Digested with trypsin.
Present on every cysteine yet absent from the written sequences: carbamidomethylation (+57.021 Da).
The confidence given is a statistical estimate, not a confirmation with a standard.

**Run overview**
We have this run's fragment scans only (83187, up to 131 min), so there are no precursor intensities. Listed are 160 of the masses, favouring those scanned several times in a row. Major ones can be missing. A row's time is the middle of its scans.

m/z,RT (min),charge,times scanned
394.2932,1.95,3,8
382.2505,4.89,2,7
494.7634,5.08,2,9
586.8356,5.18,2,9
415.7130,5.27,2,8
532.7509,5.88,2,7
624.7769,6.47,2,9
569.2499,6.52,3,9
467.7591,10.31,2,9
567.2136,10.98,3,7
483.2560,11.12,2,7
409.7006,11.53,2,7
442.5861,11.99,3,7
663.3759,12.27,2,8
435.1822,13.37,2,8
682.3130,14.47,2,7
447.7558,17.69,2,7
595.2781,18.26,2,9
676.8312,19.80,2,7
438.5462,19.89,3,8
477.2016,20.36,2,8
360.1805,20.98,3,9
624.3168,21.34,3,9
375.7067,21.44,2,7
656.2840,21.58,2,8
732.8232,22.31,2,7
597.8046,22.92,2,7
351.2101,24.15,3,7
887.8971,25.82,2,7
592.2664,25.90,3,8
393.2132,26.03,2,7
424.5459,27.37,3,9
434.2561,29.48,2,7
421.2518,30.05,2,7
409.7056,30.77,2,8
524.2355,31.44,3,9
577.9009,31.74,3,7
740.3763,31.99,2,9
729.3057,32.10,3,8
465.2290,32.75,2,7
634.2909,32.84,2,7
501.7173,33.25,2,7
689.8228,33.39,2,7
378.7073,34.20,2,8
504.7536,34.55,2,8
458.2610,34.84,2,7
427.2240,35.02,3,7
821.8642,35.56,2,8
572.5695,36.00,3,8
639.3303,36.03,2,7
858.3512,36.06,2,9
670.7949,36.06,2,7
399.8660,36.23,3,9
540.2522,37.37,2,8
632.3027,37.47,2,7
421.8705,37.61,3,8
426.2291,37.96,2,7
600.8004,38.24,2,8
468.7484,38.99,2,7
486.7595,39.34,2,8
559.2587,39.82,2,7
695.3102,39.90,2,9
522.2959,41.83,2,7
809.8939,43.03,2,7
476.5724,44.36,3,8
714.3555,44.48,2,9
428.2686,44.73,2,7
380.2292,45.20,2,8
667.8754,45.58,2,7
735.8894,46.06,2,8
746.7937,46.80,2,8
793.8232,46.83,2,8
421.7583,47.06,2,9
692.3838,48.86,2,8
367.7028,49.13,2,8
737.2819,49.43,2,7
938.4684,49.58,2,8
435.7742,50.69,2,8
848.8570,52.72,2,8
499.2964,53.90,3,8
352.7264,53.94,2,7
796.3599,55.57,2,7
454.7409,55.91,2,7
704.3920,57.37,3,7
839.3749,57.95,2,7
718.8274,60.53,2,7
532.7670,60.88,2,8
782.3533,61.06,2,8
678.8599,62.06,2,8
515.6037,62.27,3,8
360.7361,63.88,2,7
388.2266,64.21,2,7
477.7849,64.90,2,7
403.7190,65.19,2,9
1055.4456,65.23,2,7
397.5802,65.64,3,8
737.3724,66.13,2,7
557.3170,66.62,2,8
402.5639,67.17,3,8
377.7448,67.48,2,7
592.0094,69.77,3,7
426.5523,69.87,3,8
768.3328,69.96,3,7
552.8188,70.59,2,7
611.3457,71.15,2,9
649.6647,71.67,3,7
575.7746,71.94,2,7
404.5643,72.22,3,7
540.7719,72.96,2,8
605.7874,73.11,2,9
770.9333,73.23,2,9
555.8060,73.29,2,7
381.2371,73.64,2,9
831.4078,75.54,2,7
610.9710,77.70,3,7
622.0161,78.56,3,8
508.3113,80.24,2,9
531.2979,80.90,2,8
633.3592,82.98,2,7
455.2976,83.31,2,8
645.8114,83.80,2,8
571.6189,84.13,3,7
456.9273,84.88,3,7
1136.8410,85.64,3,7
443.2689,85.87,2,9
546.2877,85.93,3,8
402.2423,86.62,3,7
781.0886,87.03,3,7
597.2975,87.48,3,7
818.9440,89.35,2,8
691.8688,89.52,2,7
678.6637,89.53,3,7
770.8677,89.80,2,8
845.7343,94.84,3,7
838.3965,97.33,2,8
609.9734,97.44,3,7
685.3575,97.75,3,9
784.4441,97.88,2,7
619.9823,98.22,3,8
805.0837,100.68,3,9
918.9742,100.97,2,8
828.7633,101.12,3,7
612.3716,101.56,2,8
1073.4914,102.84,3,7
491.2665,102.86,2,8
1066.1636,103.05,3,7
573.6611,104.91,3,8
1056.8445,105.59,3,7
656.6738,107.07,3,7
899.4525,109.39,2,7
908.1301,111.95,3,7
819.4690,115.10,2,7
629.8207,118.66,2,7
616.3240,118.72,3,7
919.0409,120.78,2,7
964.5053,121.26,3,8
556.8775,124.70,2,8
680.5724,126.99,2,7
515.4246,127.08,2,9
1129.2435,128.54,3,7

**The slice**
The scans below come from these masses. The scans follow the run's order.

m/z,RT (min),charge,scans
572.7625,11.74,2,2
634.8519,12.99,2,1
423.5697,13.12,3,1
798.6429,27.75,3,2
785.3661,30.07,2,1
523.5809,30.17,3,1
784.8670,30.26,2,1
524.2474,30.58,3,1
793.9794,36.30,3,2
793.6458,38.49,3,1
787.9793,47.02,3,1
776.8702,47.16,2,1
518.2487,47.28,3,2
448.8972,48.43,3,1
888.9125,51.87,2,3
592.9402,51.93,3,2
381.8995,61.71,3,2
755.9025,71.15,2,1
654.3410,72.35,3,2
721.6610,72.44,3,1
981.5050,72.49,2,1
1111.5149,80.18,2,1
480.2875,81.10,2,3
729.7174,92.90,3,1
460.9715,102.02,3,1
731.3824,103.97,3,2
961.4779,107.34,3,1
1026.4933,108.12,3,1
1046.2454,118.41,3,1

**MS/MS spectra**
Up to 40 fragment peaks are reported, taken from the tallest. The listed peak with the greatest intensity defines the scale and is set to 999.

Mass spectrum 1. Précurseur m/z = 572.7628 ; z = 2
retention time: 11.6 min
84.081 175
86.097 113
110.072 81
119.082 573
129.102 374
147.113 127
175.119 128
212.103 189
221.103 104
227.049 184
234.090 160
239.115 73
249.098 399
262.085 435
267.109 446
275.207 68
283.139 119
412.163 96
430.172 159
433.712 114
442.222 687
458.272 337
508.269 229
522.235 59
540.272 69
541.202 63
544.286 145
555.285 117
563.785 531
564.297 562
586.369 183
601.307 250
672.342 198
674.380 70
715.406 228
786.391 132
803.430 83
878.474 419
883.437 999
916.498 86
Matched peaks: 175.119 [y1]; 234.090 [a2]; 262.085 [b2]; 283.139 [int PNA]; 433.712 [y10-NH3²⁺]; 442.222 [y10²⁺]; 522.235 [y11²⁺]; 544.286 [y6]; 601.307 [y7]; 672.342 [y8]; 786.391 [y9]; 883.437 [y10]
Sequences that fit:
1) TCPNAGPAGGSR [very strong, 99%]
Probably mixed in: EHYEKPSVR (2+, m/z 572.79): 267.109 [b2]; 430.172 [b3]; 458.272 [y4]; 586.369 [y5]; 715.406 [y6]; 878.474 [y7]

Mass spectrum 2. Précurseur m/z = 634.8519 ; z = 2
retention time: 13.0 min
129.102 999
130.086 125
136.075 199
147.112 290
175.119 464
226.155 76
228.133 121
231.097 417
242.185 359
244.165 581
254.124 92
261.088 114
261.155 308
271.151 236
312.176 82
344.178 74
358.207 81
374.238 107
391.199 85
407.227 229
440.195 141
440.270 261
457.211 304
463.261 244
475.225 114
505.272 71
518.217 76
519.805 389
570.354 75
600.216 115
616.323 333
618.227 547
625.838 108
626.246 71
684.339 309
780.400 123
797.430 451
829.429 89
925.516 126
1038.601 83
Matched peaks: 175.119 [y1]; 231.097 [b2]; 312.176 [y2]; 344.178 [b3]; 440.270 [y3]; 463.261 [y7²⁺]; 519.805 [y8²⁺]; 625.838 [precursor-H2O²⁺]; 684.339 [y5]; 780.400 [y6-NH3]; 797.430 [y6]; 829.429 [b7]; 925.516 [y7]; 1038.601 [y8]
Sequences that fit:
1) TELKLEDKHR [very strong, 99%]

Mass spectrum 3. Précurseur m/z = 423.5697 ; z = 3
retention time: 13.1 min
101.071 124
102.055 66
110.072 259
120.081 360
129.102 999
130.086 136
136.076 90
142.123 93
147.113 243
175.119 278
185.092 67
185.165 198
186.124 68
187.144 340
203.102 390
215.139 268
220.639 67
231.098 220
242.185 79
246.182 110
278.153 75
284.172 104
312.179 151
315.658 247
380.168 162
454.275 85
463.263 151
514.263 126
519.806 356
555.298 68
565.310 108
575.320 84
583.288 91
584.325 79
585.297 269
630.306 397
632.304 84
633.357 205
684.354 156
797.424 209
The same neutral mass as scan 2, in a different charge state and at about the same time. Recurring here: that scan's b2, y1, y2, y6, y7²⁺ and y8²⁺.
Matched peaks: 102.055 [imm E]; 110.072 [imm H]; 175.119 [y1]; 203.102 [a2]; 220.639 [y3²⁺]; 231.098 [b2]; 278.153 [y4²⁺]; 312.179 [y2]; 463.263 [y7²⁺]; 519.806 [y8²⁺]; 555.298 [y4]; 575.320 [y9-H2O²⁺]; 584.325 [y9²⁺]; 797.424 [y6]
Sequences that fit:
1) TELKLEDKHR [very strong, 99%]

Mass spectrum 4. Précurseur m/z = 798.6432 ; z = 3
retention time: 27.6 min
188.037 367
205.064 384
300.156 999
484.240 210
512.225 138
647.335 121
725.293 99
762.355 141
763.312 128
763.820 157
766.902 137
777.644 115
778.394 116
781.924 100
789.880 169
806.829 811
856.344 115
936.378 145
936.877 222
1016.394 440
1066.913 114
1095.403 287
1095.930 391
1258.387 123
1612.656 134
Matched peaks: 205.064 [b2]; 512.225 [y8²⁺]; 647.335 [y5]; 762.355 [y6]; 763.312 [y13²⁺]; 763.820 [y13²⁺+i]; 806.829 [y14²⁺]; 936.378 [y16²⁺]; 936.877 [y16²⁺+i]; 1016.394 [y17²⁺]; 1066.913 [y18²⁺]; 1258.387 [b12]; 1612.656 [y14]
Sequences that fit:
1) GM[+15.9949]GTCCVSGCGDINM[+15.9949]DEENKK [very strong, 99%]

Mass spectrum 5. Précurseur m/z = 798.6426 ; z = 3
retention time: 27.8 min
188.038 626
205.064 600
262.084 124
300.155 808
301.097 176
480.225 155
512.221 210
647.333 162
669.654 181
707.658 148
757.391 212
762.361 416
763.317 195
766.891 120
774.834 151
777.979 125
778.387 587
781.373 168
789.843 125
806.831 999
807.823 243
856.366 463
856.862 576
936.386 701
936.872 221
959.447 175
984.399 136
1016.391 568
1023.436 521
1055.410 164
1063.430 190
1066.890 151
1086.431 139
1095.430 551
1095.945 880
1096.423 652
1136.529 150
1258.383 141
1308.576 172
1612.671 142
The same precursor as scan 4 and at about the same time. Recurring here: that scan's y5, y6, y8²⁺, y13²⁺, y14, y14²⁺, y16²⁺ and y17²⁺.
Matched peaks: 205.064 [b2]; 262.084 [b3]; 480.225 [y8-CH4SO²⁺]; 512.221 [y8²⁺]; 647.333 [y5]; 762.361 [y6]; 763.317 [y13²⁺]; 774.834 [y14-CH4SO²⁺]; 806.831 [y14²⁺]; 856.366 [y15²⁺]; 856.862 [y15²⁺+i]; 936.386 [y16²⁺]; 959.447 [y8-CH4SO]; 984.399 [y17-CH4SO²⁺]; 1016.391 [y17²⁺]; 1023.436 [y8]; 1063.430 [y19-CH4SO²⁺]; 1086.431 [y19-H2O²⁺]; 1095.430 [y19²⁺]; 1136.529 [y9]; 1258.383 [b12]; 1308.576 [y11]; 1612.671 [y14]
Sequences that fit:
1) GM[+15.9949]GTCCVSGCGDINM[+15.9949]DEENKK [very strong, 99%]

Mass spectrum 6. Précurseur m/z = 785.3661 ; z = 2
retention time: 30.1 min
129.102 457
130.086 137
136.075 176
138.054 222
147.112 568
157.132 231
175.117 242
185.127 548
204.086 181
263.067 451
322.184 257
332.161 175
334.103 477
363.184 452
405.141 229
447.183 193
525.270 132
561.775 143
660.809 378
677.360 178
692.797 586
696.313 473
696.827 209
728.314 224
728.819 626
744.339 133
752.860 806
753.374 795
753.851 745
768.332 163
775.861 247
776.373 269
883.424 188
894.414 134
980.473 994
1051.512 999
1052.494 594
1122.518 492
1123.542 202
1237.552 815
Matched peaks: 129.102 [y1-H2O]; 130.086 [y1-NH3]; 147.112 [y1]; 157.132 [a2]; 185.127 [b2]; 263.067 [int M[+15.9949]D]; 332.161 [b3]; 334.103 [int AM[+15.9949]D]; 363.184 [y3]; 405.141 [int AM[+15.9949]DA]; 447.183 [b4]; 561.775 [y10²⁺]; 677.360 [y5]; 692.797 [y12²⁺]; 728.314 [y13²⁺]; 728.819 [y13²⁺+i]; 752.860 [precursor-CH4SO²⁺]; 775.861 [precursor-H2O²⁺]; 980.473 [y8]; 1051.512 [y9]; 1122.518 [y10]; 1237.552 [y11]
Sequences that fit:
1) IAM[+15.9949]DAASSEWKSEK with an M+1 precursor [very strong, 99%]

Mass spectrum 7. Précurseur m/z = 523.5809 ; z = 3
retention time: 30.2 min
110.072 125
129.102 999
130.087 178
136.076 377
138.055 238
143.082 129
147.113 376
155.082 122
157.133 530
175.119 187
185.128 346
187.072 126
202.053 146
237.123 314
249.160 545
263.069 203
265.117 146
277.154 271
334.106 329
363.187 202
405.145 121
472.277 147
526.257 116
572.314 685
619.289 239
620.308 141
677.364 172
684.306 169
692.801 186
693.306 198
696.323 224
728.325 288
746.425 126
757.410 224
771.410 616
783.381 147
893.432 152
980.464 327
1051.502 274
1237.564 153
Matched peaks: 129.102 [y1-H2O]; 130.087 [y1-NH3]; 147.113 [y1]; 157.133 [a2]; 185.128 [b2]; 334.106 [int AM[+15.9949]D]; 363.187 [y3]; 405.145 [int AM[+15.9949]DA]; 526.257 [y9²⁺]; 619.289 [y11²⁺]; 677.364 [y5]; 692.801 [y12²⁺]; 693.306 [y12²⁺+i]; 696.323 [y13-CH4SO²⁺]; 728.325 [y13²⁺]; 893.432 [y7]; 980.464 [y8]; 1051.502 [y9]; 1237.564 [y11]
Sequences that fit:
1) IAM[+15.9949]DAASSEWKSEK [very strong, 99%]

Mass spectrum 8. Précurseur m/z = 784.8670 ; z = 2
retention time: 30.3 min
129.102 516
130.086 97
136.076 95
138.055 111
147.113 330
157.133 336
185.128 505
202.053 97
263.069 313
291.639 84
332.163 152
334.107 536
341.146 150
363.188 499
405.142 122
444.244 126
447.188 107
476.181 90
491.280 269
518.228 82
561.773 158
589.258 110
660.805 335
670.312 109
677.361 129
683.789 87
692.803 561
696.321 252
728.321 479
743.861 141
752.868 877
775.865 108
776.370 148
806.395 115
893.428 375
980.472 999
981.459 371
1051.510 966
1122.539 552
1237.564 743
Same neutral mass as scan 7, in a different charge state and at about the same time. Shared peaks include scan 7's y3, y5, y7, y8, y9, y11, y12²⁺ and y13²⁺.
Matched peaks: 129.102 [y1-H2O]; 130.086 [y1-NH3]; 147.113 [y1]; 157.133 [a2]; 185.128 [b2]; 263.069 [int M[+15.9949]D]; 332.163 [b3]; 334.107 [int AM[+15.9949]D]; 363.188 [y3]; 405.142 [int AM[+15.9949]DA]; 447.188 [b4]; 491.280 [y4]; 518.228 [b5]; 561.773 [y10²⁺]; 589.258 [b6]; 660.805 [y12-CH4SO²⁺]; 677.361 [y5]; 683.789 [y12-H2O²⁺]; 692.803 [y12²⁺]; 696.321 [y13-CH4SO²⁺]; 728.321 [y13²⁺]; 752.868 [precursor-CH4SO²⁺]; 775.865 [precursor-H2O²⁺]; 776.370 [precursor-H2O²⁺+i]; 806.395 [y6]; 893.428 [y7]; 980.472 [y8]; 1051.510 [y9]; 1122.539 [y10]; 1237.564 [y11]
Sequences that fit:
1) IAM[+15.9949]DAASSEWKSEK [very strong, 99%]

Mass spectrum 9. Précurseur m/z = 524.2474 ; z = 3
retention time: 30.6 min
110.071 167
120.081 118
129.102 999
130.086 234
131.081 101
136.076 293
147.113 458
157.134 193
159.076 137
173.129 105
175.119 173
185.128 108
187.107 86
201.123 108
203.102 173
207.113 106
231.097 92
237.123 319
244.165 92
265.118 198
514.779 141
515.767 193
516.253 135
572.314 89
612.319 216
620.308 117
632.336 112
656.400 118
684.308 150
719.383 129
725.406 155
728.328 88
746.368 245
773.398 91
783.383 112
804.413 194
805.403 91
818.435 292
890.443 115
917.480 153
Matched peaks: 129.102 [y1-H2O]; 130.086 [y1-NH3]; 147.113 [y1]; 157.134 [a2]; 185.128 [b2]; 728.328 [y13²⁺]
Sequences that fit:
1) IAM[+15.9949]DAASSEWKSEK with an M+2 precursor [weak, 45%]
2) IAMDAASSEW[+15.9949]KSEK with an M+2 precursor [very weak, 15%]
The doubt is over which residue is modified.

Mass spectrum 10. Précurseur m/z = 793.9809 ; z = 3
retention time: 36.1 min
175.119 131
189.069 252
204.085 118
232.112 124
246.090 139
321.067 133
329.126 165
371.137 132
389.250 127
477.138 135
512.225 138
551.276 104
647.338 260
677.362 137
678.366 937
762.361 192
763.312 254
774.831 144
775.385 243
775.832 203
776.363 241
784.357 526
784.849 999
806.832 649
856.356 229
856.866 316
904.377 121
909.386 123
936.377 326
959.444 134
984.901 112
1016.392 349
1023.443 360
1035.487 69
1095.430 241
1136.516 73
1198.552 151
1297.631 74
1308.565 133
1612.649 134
Matched peaks: 189.069 [b2]; 246.090 [b3]; 321.067 [int CC]; 329.126 [b4-H2O]; 389.250 [y3]; 512.225 [y8²⁺]; 647.338 [y5]; 762.361 [y6]; 763.312 [y13²⁺]; 774.831 [y14-CH4SO²⁺]; 806.832 [y14²⁺]; 856.356 [y15²⁺]; 904.377 [y16-CH4SO²⁺]; 909.386 [y7]; 936.377 [y16²⁺]; 959.444 [y8-CH4SO]; 1016.392 [y17²⁺]; 1023.443 [y8]; 1095.430 [y19²⁺]; 1136.516 [y9]; 1308.565 [y11]; 1612.649 [y14]
Sequences that fit:
1) GMGTCCVSGCGDINM[+15.9949]DEENKK with an M+2 precursor [very strong, 99%]

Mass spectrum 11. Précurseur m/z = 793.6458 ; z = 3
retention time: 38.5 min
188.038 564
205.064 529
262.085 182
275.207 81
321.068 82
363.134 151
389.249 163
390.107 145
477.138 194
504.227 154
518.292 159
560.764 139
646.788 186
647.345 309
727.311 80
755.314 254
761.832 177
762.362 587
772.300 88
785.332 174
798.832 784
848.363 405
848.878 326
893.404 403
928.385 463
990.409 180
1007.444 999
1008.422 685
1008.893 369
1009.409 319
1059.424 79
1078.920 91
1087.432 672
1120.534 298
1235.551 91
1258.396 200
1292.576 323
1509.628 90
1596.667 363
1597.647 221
Matched peaks: 205.064 [b2]; 262.085 [b3]; 275.207 [y2]; 321.068 [int CC]; 363.134 [b4]; 389.249 [y3]; 390.107 [int GCGD]; 504.227 [y8²⁺]; 518.292 [y4]; 560.764 [y9²⁺]; 646.788 [y11²⁺]; 647.345 [y5]; 755.314 [y13²⁺]; 762.362 [y6]; 798.832 [y14²⁺]; 848.363 [y15²⁺]; 893.404 [y7]; 928.385 [y16²⁺]; 990.409 [y8-NH3]; 1007.444 [y8]; 1078.920 [y19-NH3²⁺]; 1087.432 [y19²⁺]; 1120.534 [y9]; 1235.551 [y10]; 1258.396 [b12]; 1292.576 [y11]; 1509.628 [y13]; 1596.667 [y14]
Sequences that fit:
1) GM[+15.9949]GTCCVSGCGDINMDEENKK with an M+1 precursor [very strong, 99%]

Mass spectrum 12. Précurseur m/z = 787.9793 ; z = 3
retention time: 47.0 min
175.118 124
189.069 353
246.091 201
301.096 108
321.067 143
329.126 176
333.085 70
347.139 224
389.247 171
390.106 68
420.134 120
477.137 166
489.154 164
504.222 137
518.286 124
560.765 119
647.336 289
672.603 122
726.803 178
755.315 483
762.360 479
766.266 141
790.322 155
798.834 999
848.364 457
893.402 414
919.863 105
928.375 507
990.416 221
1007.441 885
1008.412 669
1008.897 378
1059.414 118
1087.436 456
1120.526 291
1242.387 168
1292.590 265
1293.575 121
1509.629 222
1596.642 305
Matched peaks: 189.069 [b2]; 246.091 [b3]; 321.067 [int CC]; 329.126 [b4-H2O]; 333.085 [int CGD]; 347.139 [b4]; 389.247 [y3]; 390.106 [int GCGD]; 420.134 [int CCV]; 489.154 [b5-H2O]; 504.222 [y8²⁺]; 518.286 [y4]; 560.765 [y9²⁺]; 647.336 [y5]; 726.803 [y12²⁺]; 755.315 [y13²⁺]; 762.360 [y6]; 766.266 [b7]; 790.322 [y14-NH3²⁺]; 798.834 [y14²⁺]; 848.364 [y15²⁺]; 893.402 [y7]; 919.863 [y16-NH3²⁺]; 928.375 [y16²⁺]; 990.416 [y8-NH3]; 1007.441 [y8]; 1008.412 [y17²⁺]; 1087.436 [y19²⁺]; 1120.526 [y9]; 1242.387 [b12]; 1292.590 [y11]; 1509.629 [y13]; 1596.642 [y14]
Sequences that fit:
1) GMGTCCVSGCGDINMDEENKK [very strong, 99%]

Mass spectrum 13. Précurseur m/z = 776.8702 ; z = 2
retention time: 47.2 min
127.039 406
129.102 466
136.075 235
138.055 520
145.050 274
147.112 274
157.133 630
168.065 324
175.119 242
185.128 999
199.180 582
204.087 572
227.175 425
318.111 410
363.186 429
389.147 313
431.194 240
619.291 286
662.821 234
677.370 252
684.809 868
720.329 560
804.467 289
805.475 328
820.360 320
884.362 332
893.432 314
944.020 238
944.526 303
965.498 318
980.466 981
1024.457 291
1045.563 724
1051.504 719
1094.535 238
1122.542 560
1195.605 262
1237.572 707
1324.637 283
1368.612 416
Against scan 8, this peptide measures about 15.99 Da lighter. Shared peaks include that scan's y1, y3, y5, y7, y8, y9, y10 and y11. Moved by the same mass, divided by the ion's charge: that scan's b4 to 431.194, y12²⁺ to 684.809, y13²⁺ to 720.329.
Matched peaks: 129.102 [y1-H2O]; 147.112 [y1]; 157.133 [a2]; 185.128 [b2]; 318.111 [int AMD]; 363.186 [y3]; 389.147 [int AMDA]; 431.194 [b4]; 619.291 [y11²⁺]; 677.370 [y5]; 684.809 [y12²⁺]; 720.329 [y13²⁺]; 893.432 [y7]; 980.466 [y8]; 1051.504 [y9]; 1122.542 [y10]; 1237.572 [y11]; 1368.612 [y12]
Sequences that fit:
1) IAMDAASSEWKSEK [very strong, 99%]

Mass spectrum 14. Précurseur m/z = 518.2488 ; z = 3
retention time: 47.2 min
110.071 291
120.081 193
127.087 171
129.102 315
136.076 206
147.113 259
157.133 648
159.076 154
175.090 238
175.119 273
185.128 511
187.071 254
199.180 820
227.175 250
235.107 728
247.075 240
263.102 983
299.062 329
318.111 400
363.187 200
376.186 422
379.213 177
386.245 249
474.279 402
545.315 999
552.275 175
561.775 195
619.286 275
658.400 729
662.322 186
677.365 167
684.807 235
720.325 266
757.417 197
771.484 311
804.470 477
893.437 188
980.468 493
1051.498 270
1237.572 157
Same neutral mass as scan 13, in a different charge state and at about the same time. The peaks in common include scan 13's y5, y7, y8, y9, y11, y11²⁺, y12²⁺ and y13²⁺.
Matched peaks: 129.102 [y1-H2O]; 147.113 [y1]; 157.133 [a2]; 185.128 [b2]; 318.111 [int AMD]; 363.187 [y3]; 561.775 [y10²⁺]; 619.286 [y11²⁺]; 677.365 [y5]; 684.807 [y12²⁺]; 720.325 [y13²⁺]; 893.437 [y7]; 980.468 [y8]; 1051.498 [y9]; 1237.572 [y11]
Sequences that fit:
1) IAMDAASSEWKSEK [very strong, 99%]

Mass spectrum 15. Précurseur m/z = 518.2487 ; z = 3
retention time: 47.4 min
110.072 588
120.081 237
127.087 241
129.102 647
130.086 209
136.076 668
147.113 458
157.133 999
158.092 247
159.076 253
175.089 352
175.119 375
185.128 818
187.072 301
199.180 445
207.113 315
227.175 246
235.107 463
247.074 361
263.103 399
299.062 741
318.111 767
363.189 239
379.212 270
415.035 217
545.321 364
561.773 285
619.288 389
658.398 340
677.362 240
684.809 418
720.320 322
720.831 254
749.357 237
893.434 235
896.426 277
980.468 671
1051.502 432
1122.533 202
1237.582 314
Same precursor as scan 14 and at about the same time. Shared peaks include that scan's y7, y8, y9, y10²⁺, y11, y11²⁺, y12²⁺ and y13²⁺.
Matched peaks: 129.102 [y1-H2O]; 130.086 [y1-NH3]; 147.113 [y1]; 157.133 [a2]; 185.128 [b2]; 318.111 [int AMD]; 363.189 [y3]; 561.773 [y10²⁺]; 619.288 [y11²⁺]; 677.362 [y5]; 684.809 [y12²⁺]; 720.320 [y13²⁺]; 893.434 [y7]; 980.468 [y8]; 1051.502 [y9]; 1122.533 [y10]; 1237.582 [y11]
Sequences that fit:
1) IAMDAASSEWKSEK [very strong, 99%]

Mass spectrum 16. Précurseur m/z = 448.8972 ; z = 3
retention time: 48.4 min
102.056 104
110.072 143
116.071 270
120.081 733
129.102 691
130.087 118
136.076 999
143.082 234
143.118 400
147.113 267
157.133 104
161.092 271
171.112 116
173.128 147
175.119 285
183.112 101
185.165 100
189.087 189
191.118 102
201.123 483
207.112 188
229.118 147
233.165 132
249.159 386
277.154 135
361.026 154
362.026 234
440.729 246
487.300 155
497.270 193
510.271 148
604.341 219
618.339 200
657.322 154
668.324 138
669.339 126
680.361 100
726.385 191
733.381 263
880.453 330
Matched peaks: 102.056 [imm E]; 120.081 [imm F]; 136.076 [imm Y]; 161.092 [a2]; 175.119 [y1]; 189.087 [b2]; 440.729 [y7²⁺]; 497.270 [y8²⁺]; 604.341 [y5]; 733.381 [y6]; 880.453 [y7]
Sequences that fit:
1) STYLFEATEKR [very strong, 99%]

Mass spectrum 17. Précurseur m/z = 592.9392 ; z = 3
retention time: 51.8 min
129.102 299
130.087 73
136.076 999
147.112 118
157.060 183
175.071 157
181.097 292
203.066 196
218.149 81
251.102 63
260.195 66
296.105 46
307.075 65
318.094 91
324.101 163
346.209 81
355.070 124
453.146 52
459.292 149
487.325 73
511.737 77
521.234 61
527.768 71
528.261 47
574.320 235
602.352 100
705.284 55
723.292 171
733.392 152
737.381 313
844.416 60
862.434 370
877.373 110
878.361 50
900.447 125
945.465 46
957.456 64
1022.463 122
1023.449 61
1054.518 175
Matched peaks: 129.102 [y1-H2O]; 130.087 [y1-NH3]; 136.076 [imm Y]; 147.112 [y1]; 175.071 [a2]; 203.066 [b2]; 218.149 [y2]; 318.094 [b3]; 346.209 [y3]; 459.292 [y4]; 521.234 [int DYKN]; 527.768 [y9²⁺]; 574.320 [y5]; 705.284 [b6-H2O]; 723.292 [b6]; 737.381 [y6]; 877.373 [b8]; 900.447 [y7]; 957.456 [y8]; 1054.518 [y9]
Sequences that fit:
1) SDDYKNPGYYDIQAK [very strong, 99%]

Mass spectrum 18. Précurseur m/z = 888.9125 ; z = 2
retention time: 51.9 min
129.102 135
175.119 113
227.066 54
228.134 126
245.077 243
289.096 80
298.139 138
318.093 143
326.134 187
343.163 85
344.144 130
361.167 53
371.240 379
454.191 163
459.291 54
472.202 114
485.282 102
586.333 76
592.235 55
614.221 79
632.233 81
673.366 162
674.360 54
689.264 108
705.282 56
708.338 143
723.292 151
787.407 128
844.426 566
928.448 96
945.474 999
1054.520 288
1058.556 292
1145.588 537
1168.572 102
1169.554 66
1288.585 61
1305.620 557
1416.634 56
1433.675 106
The same neutral mass as scan 17, in a different charge state and at about the same time. The peaks in common include scan 17's b3, b6, y4 and y9.
Matched peaks: 129.102 [y1-H2O]; 318.093 [b3]; 459.291 [y4]; 592.235 [b5-NH3]; 705.282 [b6-H2O]; 723.292 [b6]; 1054.520 [y9]; 1168.572 [y10]
Sequences that fit:
1) SDDYKNPGYYDIQAK [moderate, 80%]

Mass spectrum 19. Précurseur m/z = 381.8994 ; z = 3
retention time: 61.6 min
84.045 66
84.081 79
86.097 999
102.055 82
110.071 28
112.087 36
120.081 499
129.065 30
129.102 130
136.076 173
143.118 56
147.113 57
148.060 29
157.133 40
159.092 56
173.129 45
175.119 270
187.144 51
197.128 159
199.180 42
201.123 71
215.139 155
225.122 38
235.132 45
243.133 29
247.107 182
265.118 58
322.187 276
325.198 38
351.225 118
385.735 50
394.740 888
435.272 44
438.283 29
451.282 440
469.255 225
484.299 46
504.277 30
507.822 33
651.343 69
Matched peaks: 84.045 [imm E-H2O]; 86.097 [imm L/I]; 102.055 [a1]; 112.087 [imm R-NH3]; 173.129 [int IS-CO]; 175.119 [y1]; 201.123 [int IS]; 215.139 [a2]; 225.122 [b2-H2O]; 243.133 [b2]; 351.225 [y6²⁺]; 385.735 [y7-H2O²⁺]; 394.740 [y7²⁺]; 451.282 [y8²⁺]; 484.299 [y4-NH3]; 507.822 [y9²⁺]
Sequences that fit:
1) ELISSLGLRR [very strong, 99%]

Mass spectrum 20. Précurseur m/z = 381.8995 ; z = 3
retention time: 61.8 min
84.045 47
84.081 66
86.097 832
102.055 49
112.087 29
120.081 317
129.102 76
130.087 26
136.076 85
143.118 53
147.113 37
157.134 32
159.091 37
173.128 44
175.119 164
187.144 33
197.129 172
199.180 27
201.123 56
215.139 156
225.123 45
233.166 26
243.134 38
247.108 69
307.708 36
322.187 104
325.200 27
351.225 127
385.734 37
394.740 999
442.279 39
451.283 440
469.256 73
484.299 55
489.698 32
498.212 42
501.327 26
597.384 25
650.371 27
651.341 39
The same precursor as scan 19 and at about the same time. The peaks in common include that scan's b2, y1, y6²⁺, y7²⁺ and y8²⁺.
Matched peaks: 84.045 [imm E-H2O]; 86.097 [imm L/I]; 102.055 [a1]; 112.087 [imm R-NH3]; 173.128 [int IS-CO]; 175.119 [y1]; 201.123 [int IS]; 215.139 [a2]; 225.123 [b2-H2O]; 243.134 [b2]; 307.708 [y5²⁺]; 351.225 [y6²⁺]; 385.734 [y7-H2O²⁺]; 394.740 [y7²⁺]; 442.279 [y8-H2O²⁺]; 451.283 [y8²⁺]; 484.299 [y4-NH3]; 501.327 [y4]; 597.384 [y5-NH3]
Sequences that fit:
1) ELISSLGLRR [very strong, 99%]

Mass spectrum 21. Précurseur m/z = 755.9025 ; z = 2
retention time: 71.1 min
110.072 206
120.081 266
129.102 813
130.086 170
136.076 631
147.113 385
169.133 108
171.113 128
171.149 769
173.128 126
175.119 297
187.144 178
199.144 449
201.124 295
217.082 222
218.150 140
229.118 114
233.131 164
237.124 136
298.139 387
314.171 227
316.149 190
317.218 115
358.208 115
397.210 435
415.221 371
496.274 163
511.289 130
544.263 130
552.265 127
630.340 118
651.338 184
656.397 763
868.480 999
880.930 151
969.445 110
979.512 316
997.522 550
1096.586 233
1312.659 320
Matched peaks: 129.102 [y1-H2O]; 130.086 [y1-NH3]; 147.113 [y1]; 171.113 [int VA]; 171.149 [a2]; 199.144 [b2]; 201.124 [y2-NH3]; 217.082 [int DT]; 218.150 [y2]; 229.118 [int VE]; 298.139 [int VDT-H2O]; 314.171 [b3]; 316.149 [int VDT]; 317.218 [y3]; 397.210 [b4-H2O]; 415.221 [b4]; 496.274 [b5-H2O]; 552.265 [int PDPEL]; 651.338 [int PDPELV]; 656.397 [y6]; 868.480 [y8]; 979.512 [y9-H2O]; 997.522 [y9]; 1096.586 [y10]; 1312.659 [y12]
Sequences that fit:
1) VVDTVEPDPELVAK [very strong, 99%]

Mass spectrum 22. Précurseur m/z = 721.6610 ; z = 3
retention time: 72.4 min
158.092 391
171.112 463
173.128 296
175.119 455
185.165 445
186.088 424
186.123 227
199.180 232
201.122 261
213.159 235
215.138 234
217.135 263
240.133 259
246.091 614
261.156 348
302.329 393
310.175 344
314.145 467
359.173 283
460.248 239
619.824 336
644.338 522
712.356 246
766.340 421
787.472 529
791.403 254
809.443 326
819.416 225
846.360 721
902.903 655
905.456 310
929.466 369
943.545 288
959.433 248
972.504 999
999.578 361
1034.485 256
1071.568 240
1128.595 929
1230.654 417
Matched peaks: 246.091 [b3]; 261.156 [y2]; 359.173 [b4]; 766.340 [y12²⁺]; 846.360 [y13²⁺]; 902.903 [y14²⁺]
Sequences that fit:
1) GGMILCSQEMQDKYNFNK [strong, 90%]

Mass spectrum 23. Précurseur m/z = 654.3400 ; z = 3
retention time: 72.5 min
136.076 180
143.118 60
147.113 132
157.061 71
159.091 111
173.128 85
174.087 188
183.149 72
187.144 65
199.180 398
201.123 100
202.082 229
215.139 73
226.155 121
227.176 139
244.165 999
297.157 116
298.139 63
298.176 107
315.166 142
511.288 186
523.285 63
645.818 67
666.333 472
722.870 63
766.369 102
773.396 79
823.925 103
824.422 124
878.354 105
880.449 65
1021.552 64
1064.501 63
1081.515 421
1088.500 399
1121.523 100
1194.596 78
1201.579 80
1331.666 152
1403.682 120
Matched peaks: 147.113 [y1]; 173.128 [int SL-CO]; 174.087 [a2]; 187.144 [int LT-CO]; 201.123 [int SL]; 202.082 [b2]; 215.139 [int LT]; 226.155 [y2-H2O]; 244.165 [y2]; 297.157 [b3-H2O]; 298.139 [b3-NH3]; 315.166 [b3]; 666.333 [y14²⁺]; 722.870 [y15²⁺]; 773.396 [y16²⁺]; 823.925 [y17²⁺]; 824.422 [y17²⁺+i]; 1064.501 [y11]; 1121.523 [y12]; 1331.666 [y14]
Sequences that fit:
1) NSLTTLPIGGGKGGSDFDPK [strong, 90%]

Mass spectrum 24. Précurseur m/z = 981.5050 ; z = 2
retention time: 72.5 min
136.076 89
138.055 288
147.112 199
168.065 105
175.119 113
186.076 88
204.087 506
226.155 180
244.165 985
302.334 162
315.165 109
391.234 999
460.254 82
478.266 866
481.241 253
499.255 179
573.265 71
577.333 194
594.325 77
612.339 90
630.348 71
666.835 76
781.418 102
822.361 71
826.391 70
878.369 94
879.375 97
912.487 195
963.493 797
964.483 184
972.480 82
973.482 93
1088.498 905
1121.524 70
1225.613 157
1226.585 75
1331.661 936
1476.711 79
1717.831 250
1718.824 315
Matched peaks: 147.112 [y1]; 226.155 [y2-H2O]; 244.165 [y2]; 315.165 [b3]; 499.255 [b5-H2O]; 612.339 [b6-H2O]; 630.348 [b6]; 822.361 [y8]; 972.480 [precursor-NH3²⁺]; 1121.524 [y12]; 1331.661 [y14]; 1717.831 [b18]; 1718.824 [b18+i]
Sequences that fit:
1) NSLTTLPIGGGKGGSDFDPK with an M+1 precursor [strong, 90%]

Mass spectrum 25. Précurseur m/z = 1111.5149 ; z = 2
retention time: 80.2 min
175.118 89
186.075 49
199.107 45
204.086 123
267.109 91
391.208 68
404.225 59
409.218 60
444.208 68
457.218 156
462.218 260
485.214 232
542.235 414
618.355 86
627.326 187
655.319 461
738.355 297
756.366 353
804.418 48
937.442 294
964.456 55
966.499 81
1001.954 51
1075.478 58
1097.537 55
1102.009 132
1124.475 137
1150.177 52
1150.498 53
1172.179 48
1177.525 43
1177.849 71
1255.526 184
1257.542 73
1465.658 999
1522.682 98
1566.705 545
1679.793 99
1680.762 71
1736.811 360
Matched peaks: none made
Sequences that fit: no peptide assigned

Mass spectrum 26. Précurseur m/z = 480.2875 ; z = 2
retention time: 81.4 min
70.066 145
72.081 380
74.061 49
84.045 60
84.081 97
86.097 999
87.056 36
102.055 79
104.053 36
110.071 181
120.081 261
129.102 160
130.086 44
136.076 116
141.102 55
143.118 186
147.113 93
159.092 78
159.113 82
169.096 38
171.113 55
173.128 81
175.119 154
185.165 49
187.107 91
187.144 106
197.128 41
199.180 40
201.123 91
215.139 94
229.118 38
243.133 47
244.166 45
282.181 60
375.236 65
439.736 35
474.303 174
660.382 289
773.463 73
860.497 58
Matched peaks: 72.081 [imm V]; 74.061 [imm T]; 86.097 [imm L/I]; 159.092 [imm W]; 159.113 [a2]; 169.096 [b2-H2O]; 173.128 [int SI-CO]; 175.119 [y1]; 187.107 [b2]; 201.123 [int SI]; 282.181 [b3-H2O]; 375.236 [y3]; 474.303 [y4]; 660.382 [y5]; 773.463 [y6]; 860.497 [y7]
Sequences that fit:
1) VSIWVTVR [very strong, 99%]

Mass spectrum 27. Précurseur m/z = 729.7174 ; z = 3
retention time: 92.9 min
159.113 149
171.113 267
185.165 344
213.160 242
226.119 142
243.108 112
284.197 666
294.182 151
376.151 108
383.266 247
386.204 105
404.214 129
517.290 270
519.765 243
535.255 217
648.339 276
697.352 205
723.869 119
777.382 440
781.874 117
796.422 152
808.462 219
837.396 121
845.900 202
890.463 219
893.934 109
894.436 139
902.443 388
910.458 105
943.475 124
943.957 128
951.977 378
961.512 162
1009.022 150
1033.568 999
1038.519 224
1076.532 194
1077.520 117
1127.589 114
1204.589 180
Matched peaks: 171.113 [b2]; 185.165 [int IV-CO]; 213.160 [int IV]; 284.197 [b3]; 383.266 [b4]; 386.204 [y3-H2O]; 404.214 [y3]; 535.255 [y4]; 648.339 [y5]; 723.869 [y12²⁺]; 777.382 [y6]; 837.396 [y14-NH3²⁺]; 845.900 [y14²⁺]; 890.463 [y7]; 893.934 [y15-NH3²⁺]; 894.436 [y15-NH3²⁺+i]; 902.443 [y15²⁺]; 951.977 [y16²⁺]; 961.512 [y8]; 1076.532 [y9]; 1204.589 [y10]
Sequences that fit:
1) GIIVIEDNKQDAIELMQEK with an M+1 precursor [very strong, 99%]

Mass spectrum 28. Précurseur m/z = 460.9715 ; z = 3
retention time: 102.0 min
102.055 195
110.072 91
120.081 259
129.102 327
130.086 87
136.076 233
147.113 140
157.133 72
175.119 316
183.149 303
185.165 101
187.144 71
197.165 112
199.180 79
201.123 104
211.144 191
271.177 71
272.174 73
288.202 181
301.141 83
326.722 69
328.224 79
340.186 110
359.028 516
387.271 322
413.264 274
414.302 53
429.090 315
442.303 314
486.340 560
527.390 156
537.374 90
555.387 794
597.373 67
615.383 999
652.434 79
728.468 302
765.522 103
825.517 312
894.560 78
Matched peaks: 102.055 [imm E]; 175.119 [y1]; 201.123 [int VT]; 211.144 [b2-NH3]; 271.177 [y2-NH3]; 288.202 [y2]; 326.722 [b6²⁺]; 328.224 [int TII]; 340.186 [int PLE]; 387.271 [y3]; 413.264 [y7²⁺]; 442.303 [b4]; 486.340 [y4]; 527.390 [a5]; 537.374 [b5-H2O]; 555.387 [b5]; 597.373 [y5-H2O]; 615.383 [y5]; 652.434 [b6]; 728.468 [y6]; 765.522 [b7]; 825.517 [y7]; 894.560 [b8]
Sequences that fit:
1) KVTIIPLEVVLR with an M+1 precursor [very strong, 99%]

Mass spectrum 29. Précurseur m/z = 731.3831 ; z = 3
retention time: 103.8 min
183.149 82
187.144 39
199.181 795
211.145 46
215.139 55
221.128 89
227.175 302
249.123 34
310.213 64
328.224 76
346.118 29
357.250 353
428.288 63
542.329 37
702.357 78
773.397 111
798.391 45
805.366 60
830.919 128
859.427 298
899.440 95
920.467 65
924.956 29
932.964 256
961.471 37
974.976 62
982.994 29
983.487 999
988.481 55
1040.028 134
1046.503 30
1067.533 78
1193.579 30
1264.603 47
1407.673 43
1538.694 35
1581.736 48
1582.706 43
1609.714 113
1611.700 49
Matched peaks: 183.149 [int PI-CO]; 187.144 [int IT-CO]; 199.181 [a2]; 211.145 [int PI]; 215.139 [int IT]; 221.128 [int TF-CO]; 227.175 [b2]; 249.123 [int TF]; 310.213 [b3-H2O]; 328.224 [b3]; 346.118 [int ACN]; 357.250 [y3]; 428.288 [y4]; 542.329 [y5]; 702.357 [y6]; 773.397 [y7]; 830.919 [y14²⁺]; 859.427 [y15²⁺]; 920.467 [y8]; 932.964 [y16²⁺]; 974.976 [y17-NH3²⁺]; 983.487 [y17²⁺]; 1040.028 [y18²⁺]; 1067.533 [y9]; 1407.673 [y12]
Sequences that fit:
1) IITFGPRPQDFFACNAPIK [very strong, 99%]

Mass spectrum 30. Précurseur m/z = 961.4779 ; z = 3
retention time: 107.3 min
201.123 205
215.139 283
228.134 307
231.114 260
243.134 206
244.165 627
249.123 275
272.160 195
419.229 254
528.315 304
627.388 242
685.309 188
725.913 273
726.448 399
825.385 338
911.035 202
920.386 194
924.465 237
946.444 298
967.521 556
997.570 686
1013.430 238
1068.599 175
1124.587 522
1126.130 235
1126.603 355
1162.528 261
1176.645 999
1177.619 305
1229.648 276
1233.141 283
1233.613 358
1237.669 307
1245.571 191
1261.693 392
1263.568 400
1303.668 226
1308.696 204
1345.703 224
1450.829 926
Matched peaks: 244.165 [y2]; 528.315 [y6]; 627.388 [y7]; 726.448 [y8]; 920.386 [b8]; 1162.528 [b10]; 1245.571 [b11-H2O]; 1263.568 [b11]
Sequences that fit:
1) MRFEPSGDLETPYEFEQVVVGGAVPK with an M+1 precursor [strong, 90%]

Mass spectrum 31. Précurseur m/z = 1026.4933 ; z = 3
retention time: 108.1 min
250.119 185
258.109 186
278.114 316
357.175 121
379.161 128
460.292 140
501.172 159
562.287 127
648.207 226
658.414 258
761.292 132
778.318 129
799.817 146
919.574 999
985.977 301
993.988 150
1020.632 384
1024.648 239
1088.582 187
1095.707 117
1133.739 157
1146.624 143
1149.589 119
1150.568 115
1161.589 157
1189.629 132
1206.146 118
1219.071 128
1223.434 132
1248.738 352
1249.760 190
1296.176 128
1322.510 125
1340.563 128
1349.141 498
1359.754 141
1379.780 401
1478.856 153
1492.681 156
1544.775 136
Matched peaks: 258.109 [int QE]; 460.292 [y9²⁺]; 501.172 [b5-NH3]; 648.207 [b6-NH3]; 761.292 [b7-NH3]; 778.318 [b7]; 919.574 [y9]; 1020.632 [y10]; 1149.589 [y21²⁺]; 1206.146 [y22²⁺]; 1223.434 [b11-H2O]; 1248.738 [y12]; 1322.510 [b12-H2O]; 1379.780 [y13]; 1478.856 [y14]
Sequences that fit:
1) QTGCAM[+15.9949]LCESSVQEVMDLTPVAHLAAIK with an M+2 precursor [weak, 55%]

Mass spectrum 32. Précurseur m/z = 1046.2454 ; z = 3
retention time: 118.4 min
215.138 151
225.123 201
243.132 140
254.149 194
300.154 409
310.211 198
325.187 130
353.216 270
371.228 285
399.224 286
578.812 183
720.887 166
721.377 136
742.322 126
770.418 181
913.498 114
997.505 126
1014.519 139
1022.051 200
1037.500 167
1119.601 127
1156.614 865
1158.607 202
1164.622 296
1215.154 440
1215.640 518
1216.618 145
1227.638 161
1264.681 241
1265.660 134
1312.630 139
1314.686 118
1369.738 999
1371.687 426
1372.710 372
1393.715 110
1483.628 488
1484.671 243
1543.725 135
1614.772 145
Matched peaks: 215.138 [a2]; 225.123 [b2-H2O]; 243.132 [b2]; 254.149 [int GVP]; 300.154 [b3]; 310.211 [int VPL]; 325.187 [int PGVA]; 371.228 [a4]; 399.224 [b4]; 578.812 [y11²⁺]; 1156.614 [y11]; 1164.622 [y24²⁺]; 1215.154 [y25²⁺]; 1227.638 [y12]; 1264.681 [y26²⁺]; 1314.686 [y13]; 1369.738 [b14]; 1371.687 [y14]
Sequences that fit:
1) ELGVPLVTGDIPGVAVIIGSAPTAQEGVDLVK with a sodium ion in place of a proton (+21.982 Da); the site is not settled [weak, 40%]

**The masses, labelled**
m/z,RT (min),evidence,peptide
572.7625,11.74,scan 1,TCPNAGPAGGSR
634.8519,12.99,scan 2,TELKLEDKHR
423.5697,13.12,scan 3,TELKLEDKHR
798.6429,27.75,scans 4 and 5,GM[+15.9949]GTCCVSGCGDINM[+15.9949]DEENKK
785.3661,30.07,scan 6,IAM[+15.9949]DAASSEWKSEK with an M+1 precursor
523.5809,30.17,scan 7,IAM[+15.9949]DAASSEWKSEK
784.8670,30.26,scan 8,IAM[+15.9949]DAASSEWKSEK
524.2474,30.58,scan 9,IAM[+15.9949]DAASSEWKSEK with an M+2 precursor (only a guess)
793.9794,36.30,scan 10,GMGTCCVSGCGDINM[+15.9949]DEENKK with an M+2 precursor
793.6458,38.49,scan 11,GM[+15.9949]GTCCVSGCGDINMDEENKK with an M+1 precursor
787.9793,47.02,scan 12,GMGTCCVSGCGDINMDEENKK
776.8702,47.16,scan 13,IAMDAASSEWKSEK
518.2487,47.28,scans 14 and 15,IAMDAASSEWKSEK
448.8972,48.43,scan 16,STYLFEATEKR
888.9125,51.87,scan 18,SDDYKNPGYYDIQAK (uncertain)
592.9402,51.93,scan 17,SDDYKNPGYYDIQAK
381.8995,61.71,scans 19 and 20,ELISSLGLRR
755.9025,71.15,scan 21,VVDTVEPDPELVAK
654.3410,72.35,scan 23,NSLTTLPIGGGKGGSDFDPK
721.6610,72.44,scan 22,GGMILCSQEMQDKYNFNK
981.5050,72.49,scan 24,NSLTTLPIGGGKGGSDFDPK with an M+1 precursor
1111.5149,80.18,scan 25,unlabelled
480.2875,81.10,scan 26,VSIWVTVR
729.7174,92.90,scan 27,GIIVIEDNKQDAIELMQEK with an M+1 precursor
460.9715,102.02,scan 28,KVTIIPLEVVLR with an M+1 precursor
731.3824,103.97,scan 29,IITFGPRPQDFFACNAPIK
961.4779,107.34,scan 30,MRFEPSGDLETPYEFEQVVVGGAVPK with an M+1 precursor
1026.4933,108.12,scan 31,QTGCAM[+15.9949]LCESSVQEVMDLTPVAHLAAIK with an M+2 precursor (uncertain)
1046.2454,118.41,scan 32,ELGVPLVTGDIPGVAVIIGSAPTAQEGVDLVK + a sodium ion in place of a proton (+21.982 Da) (site open) (only a guess)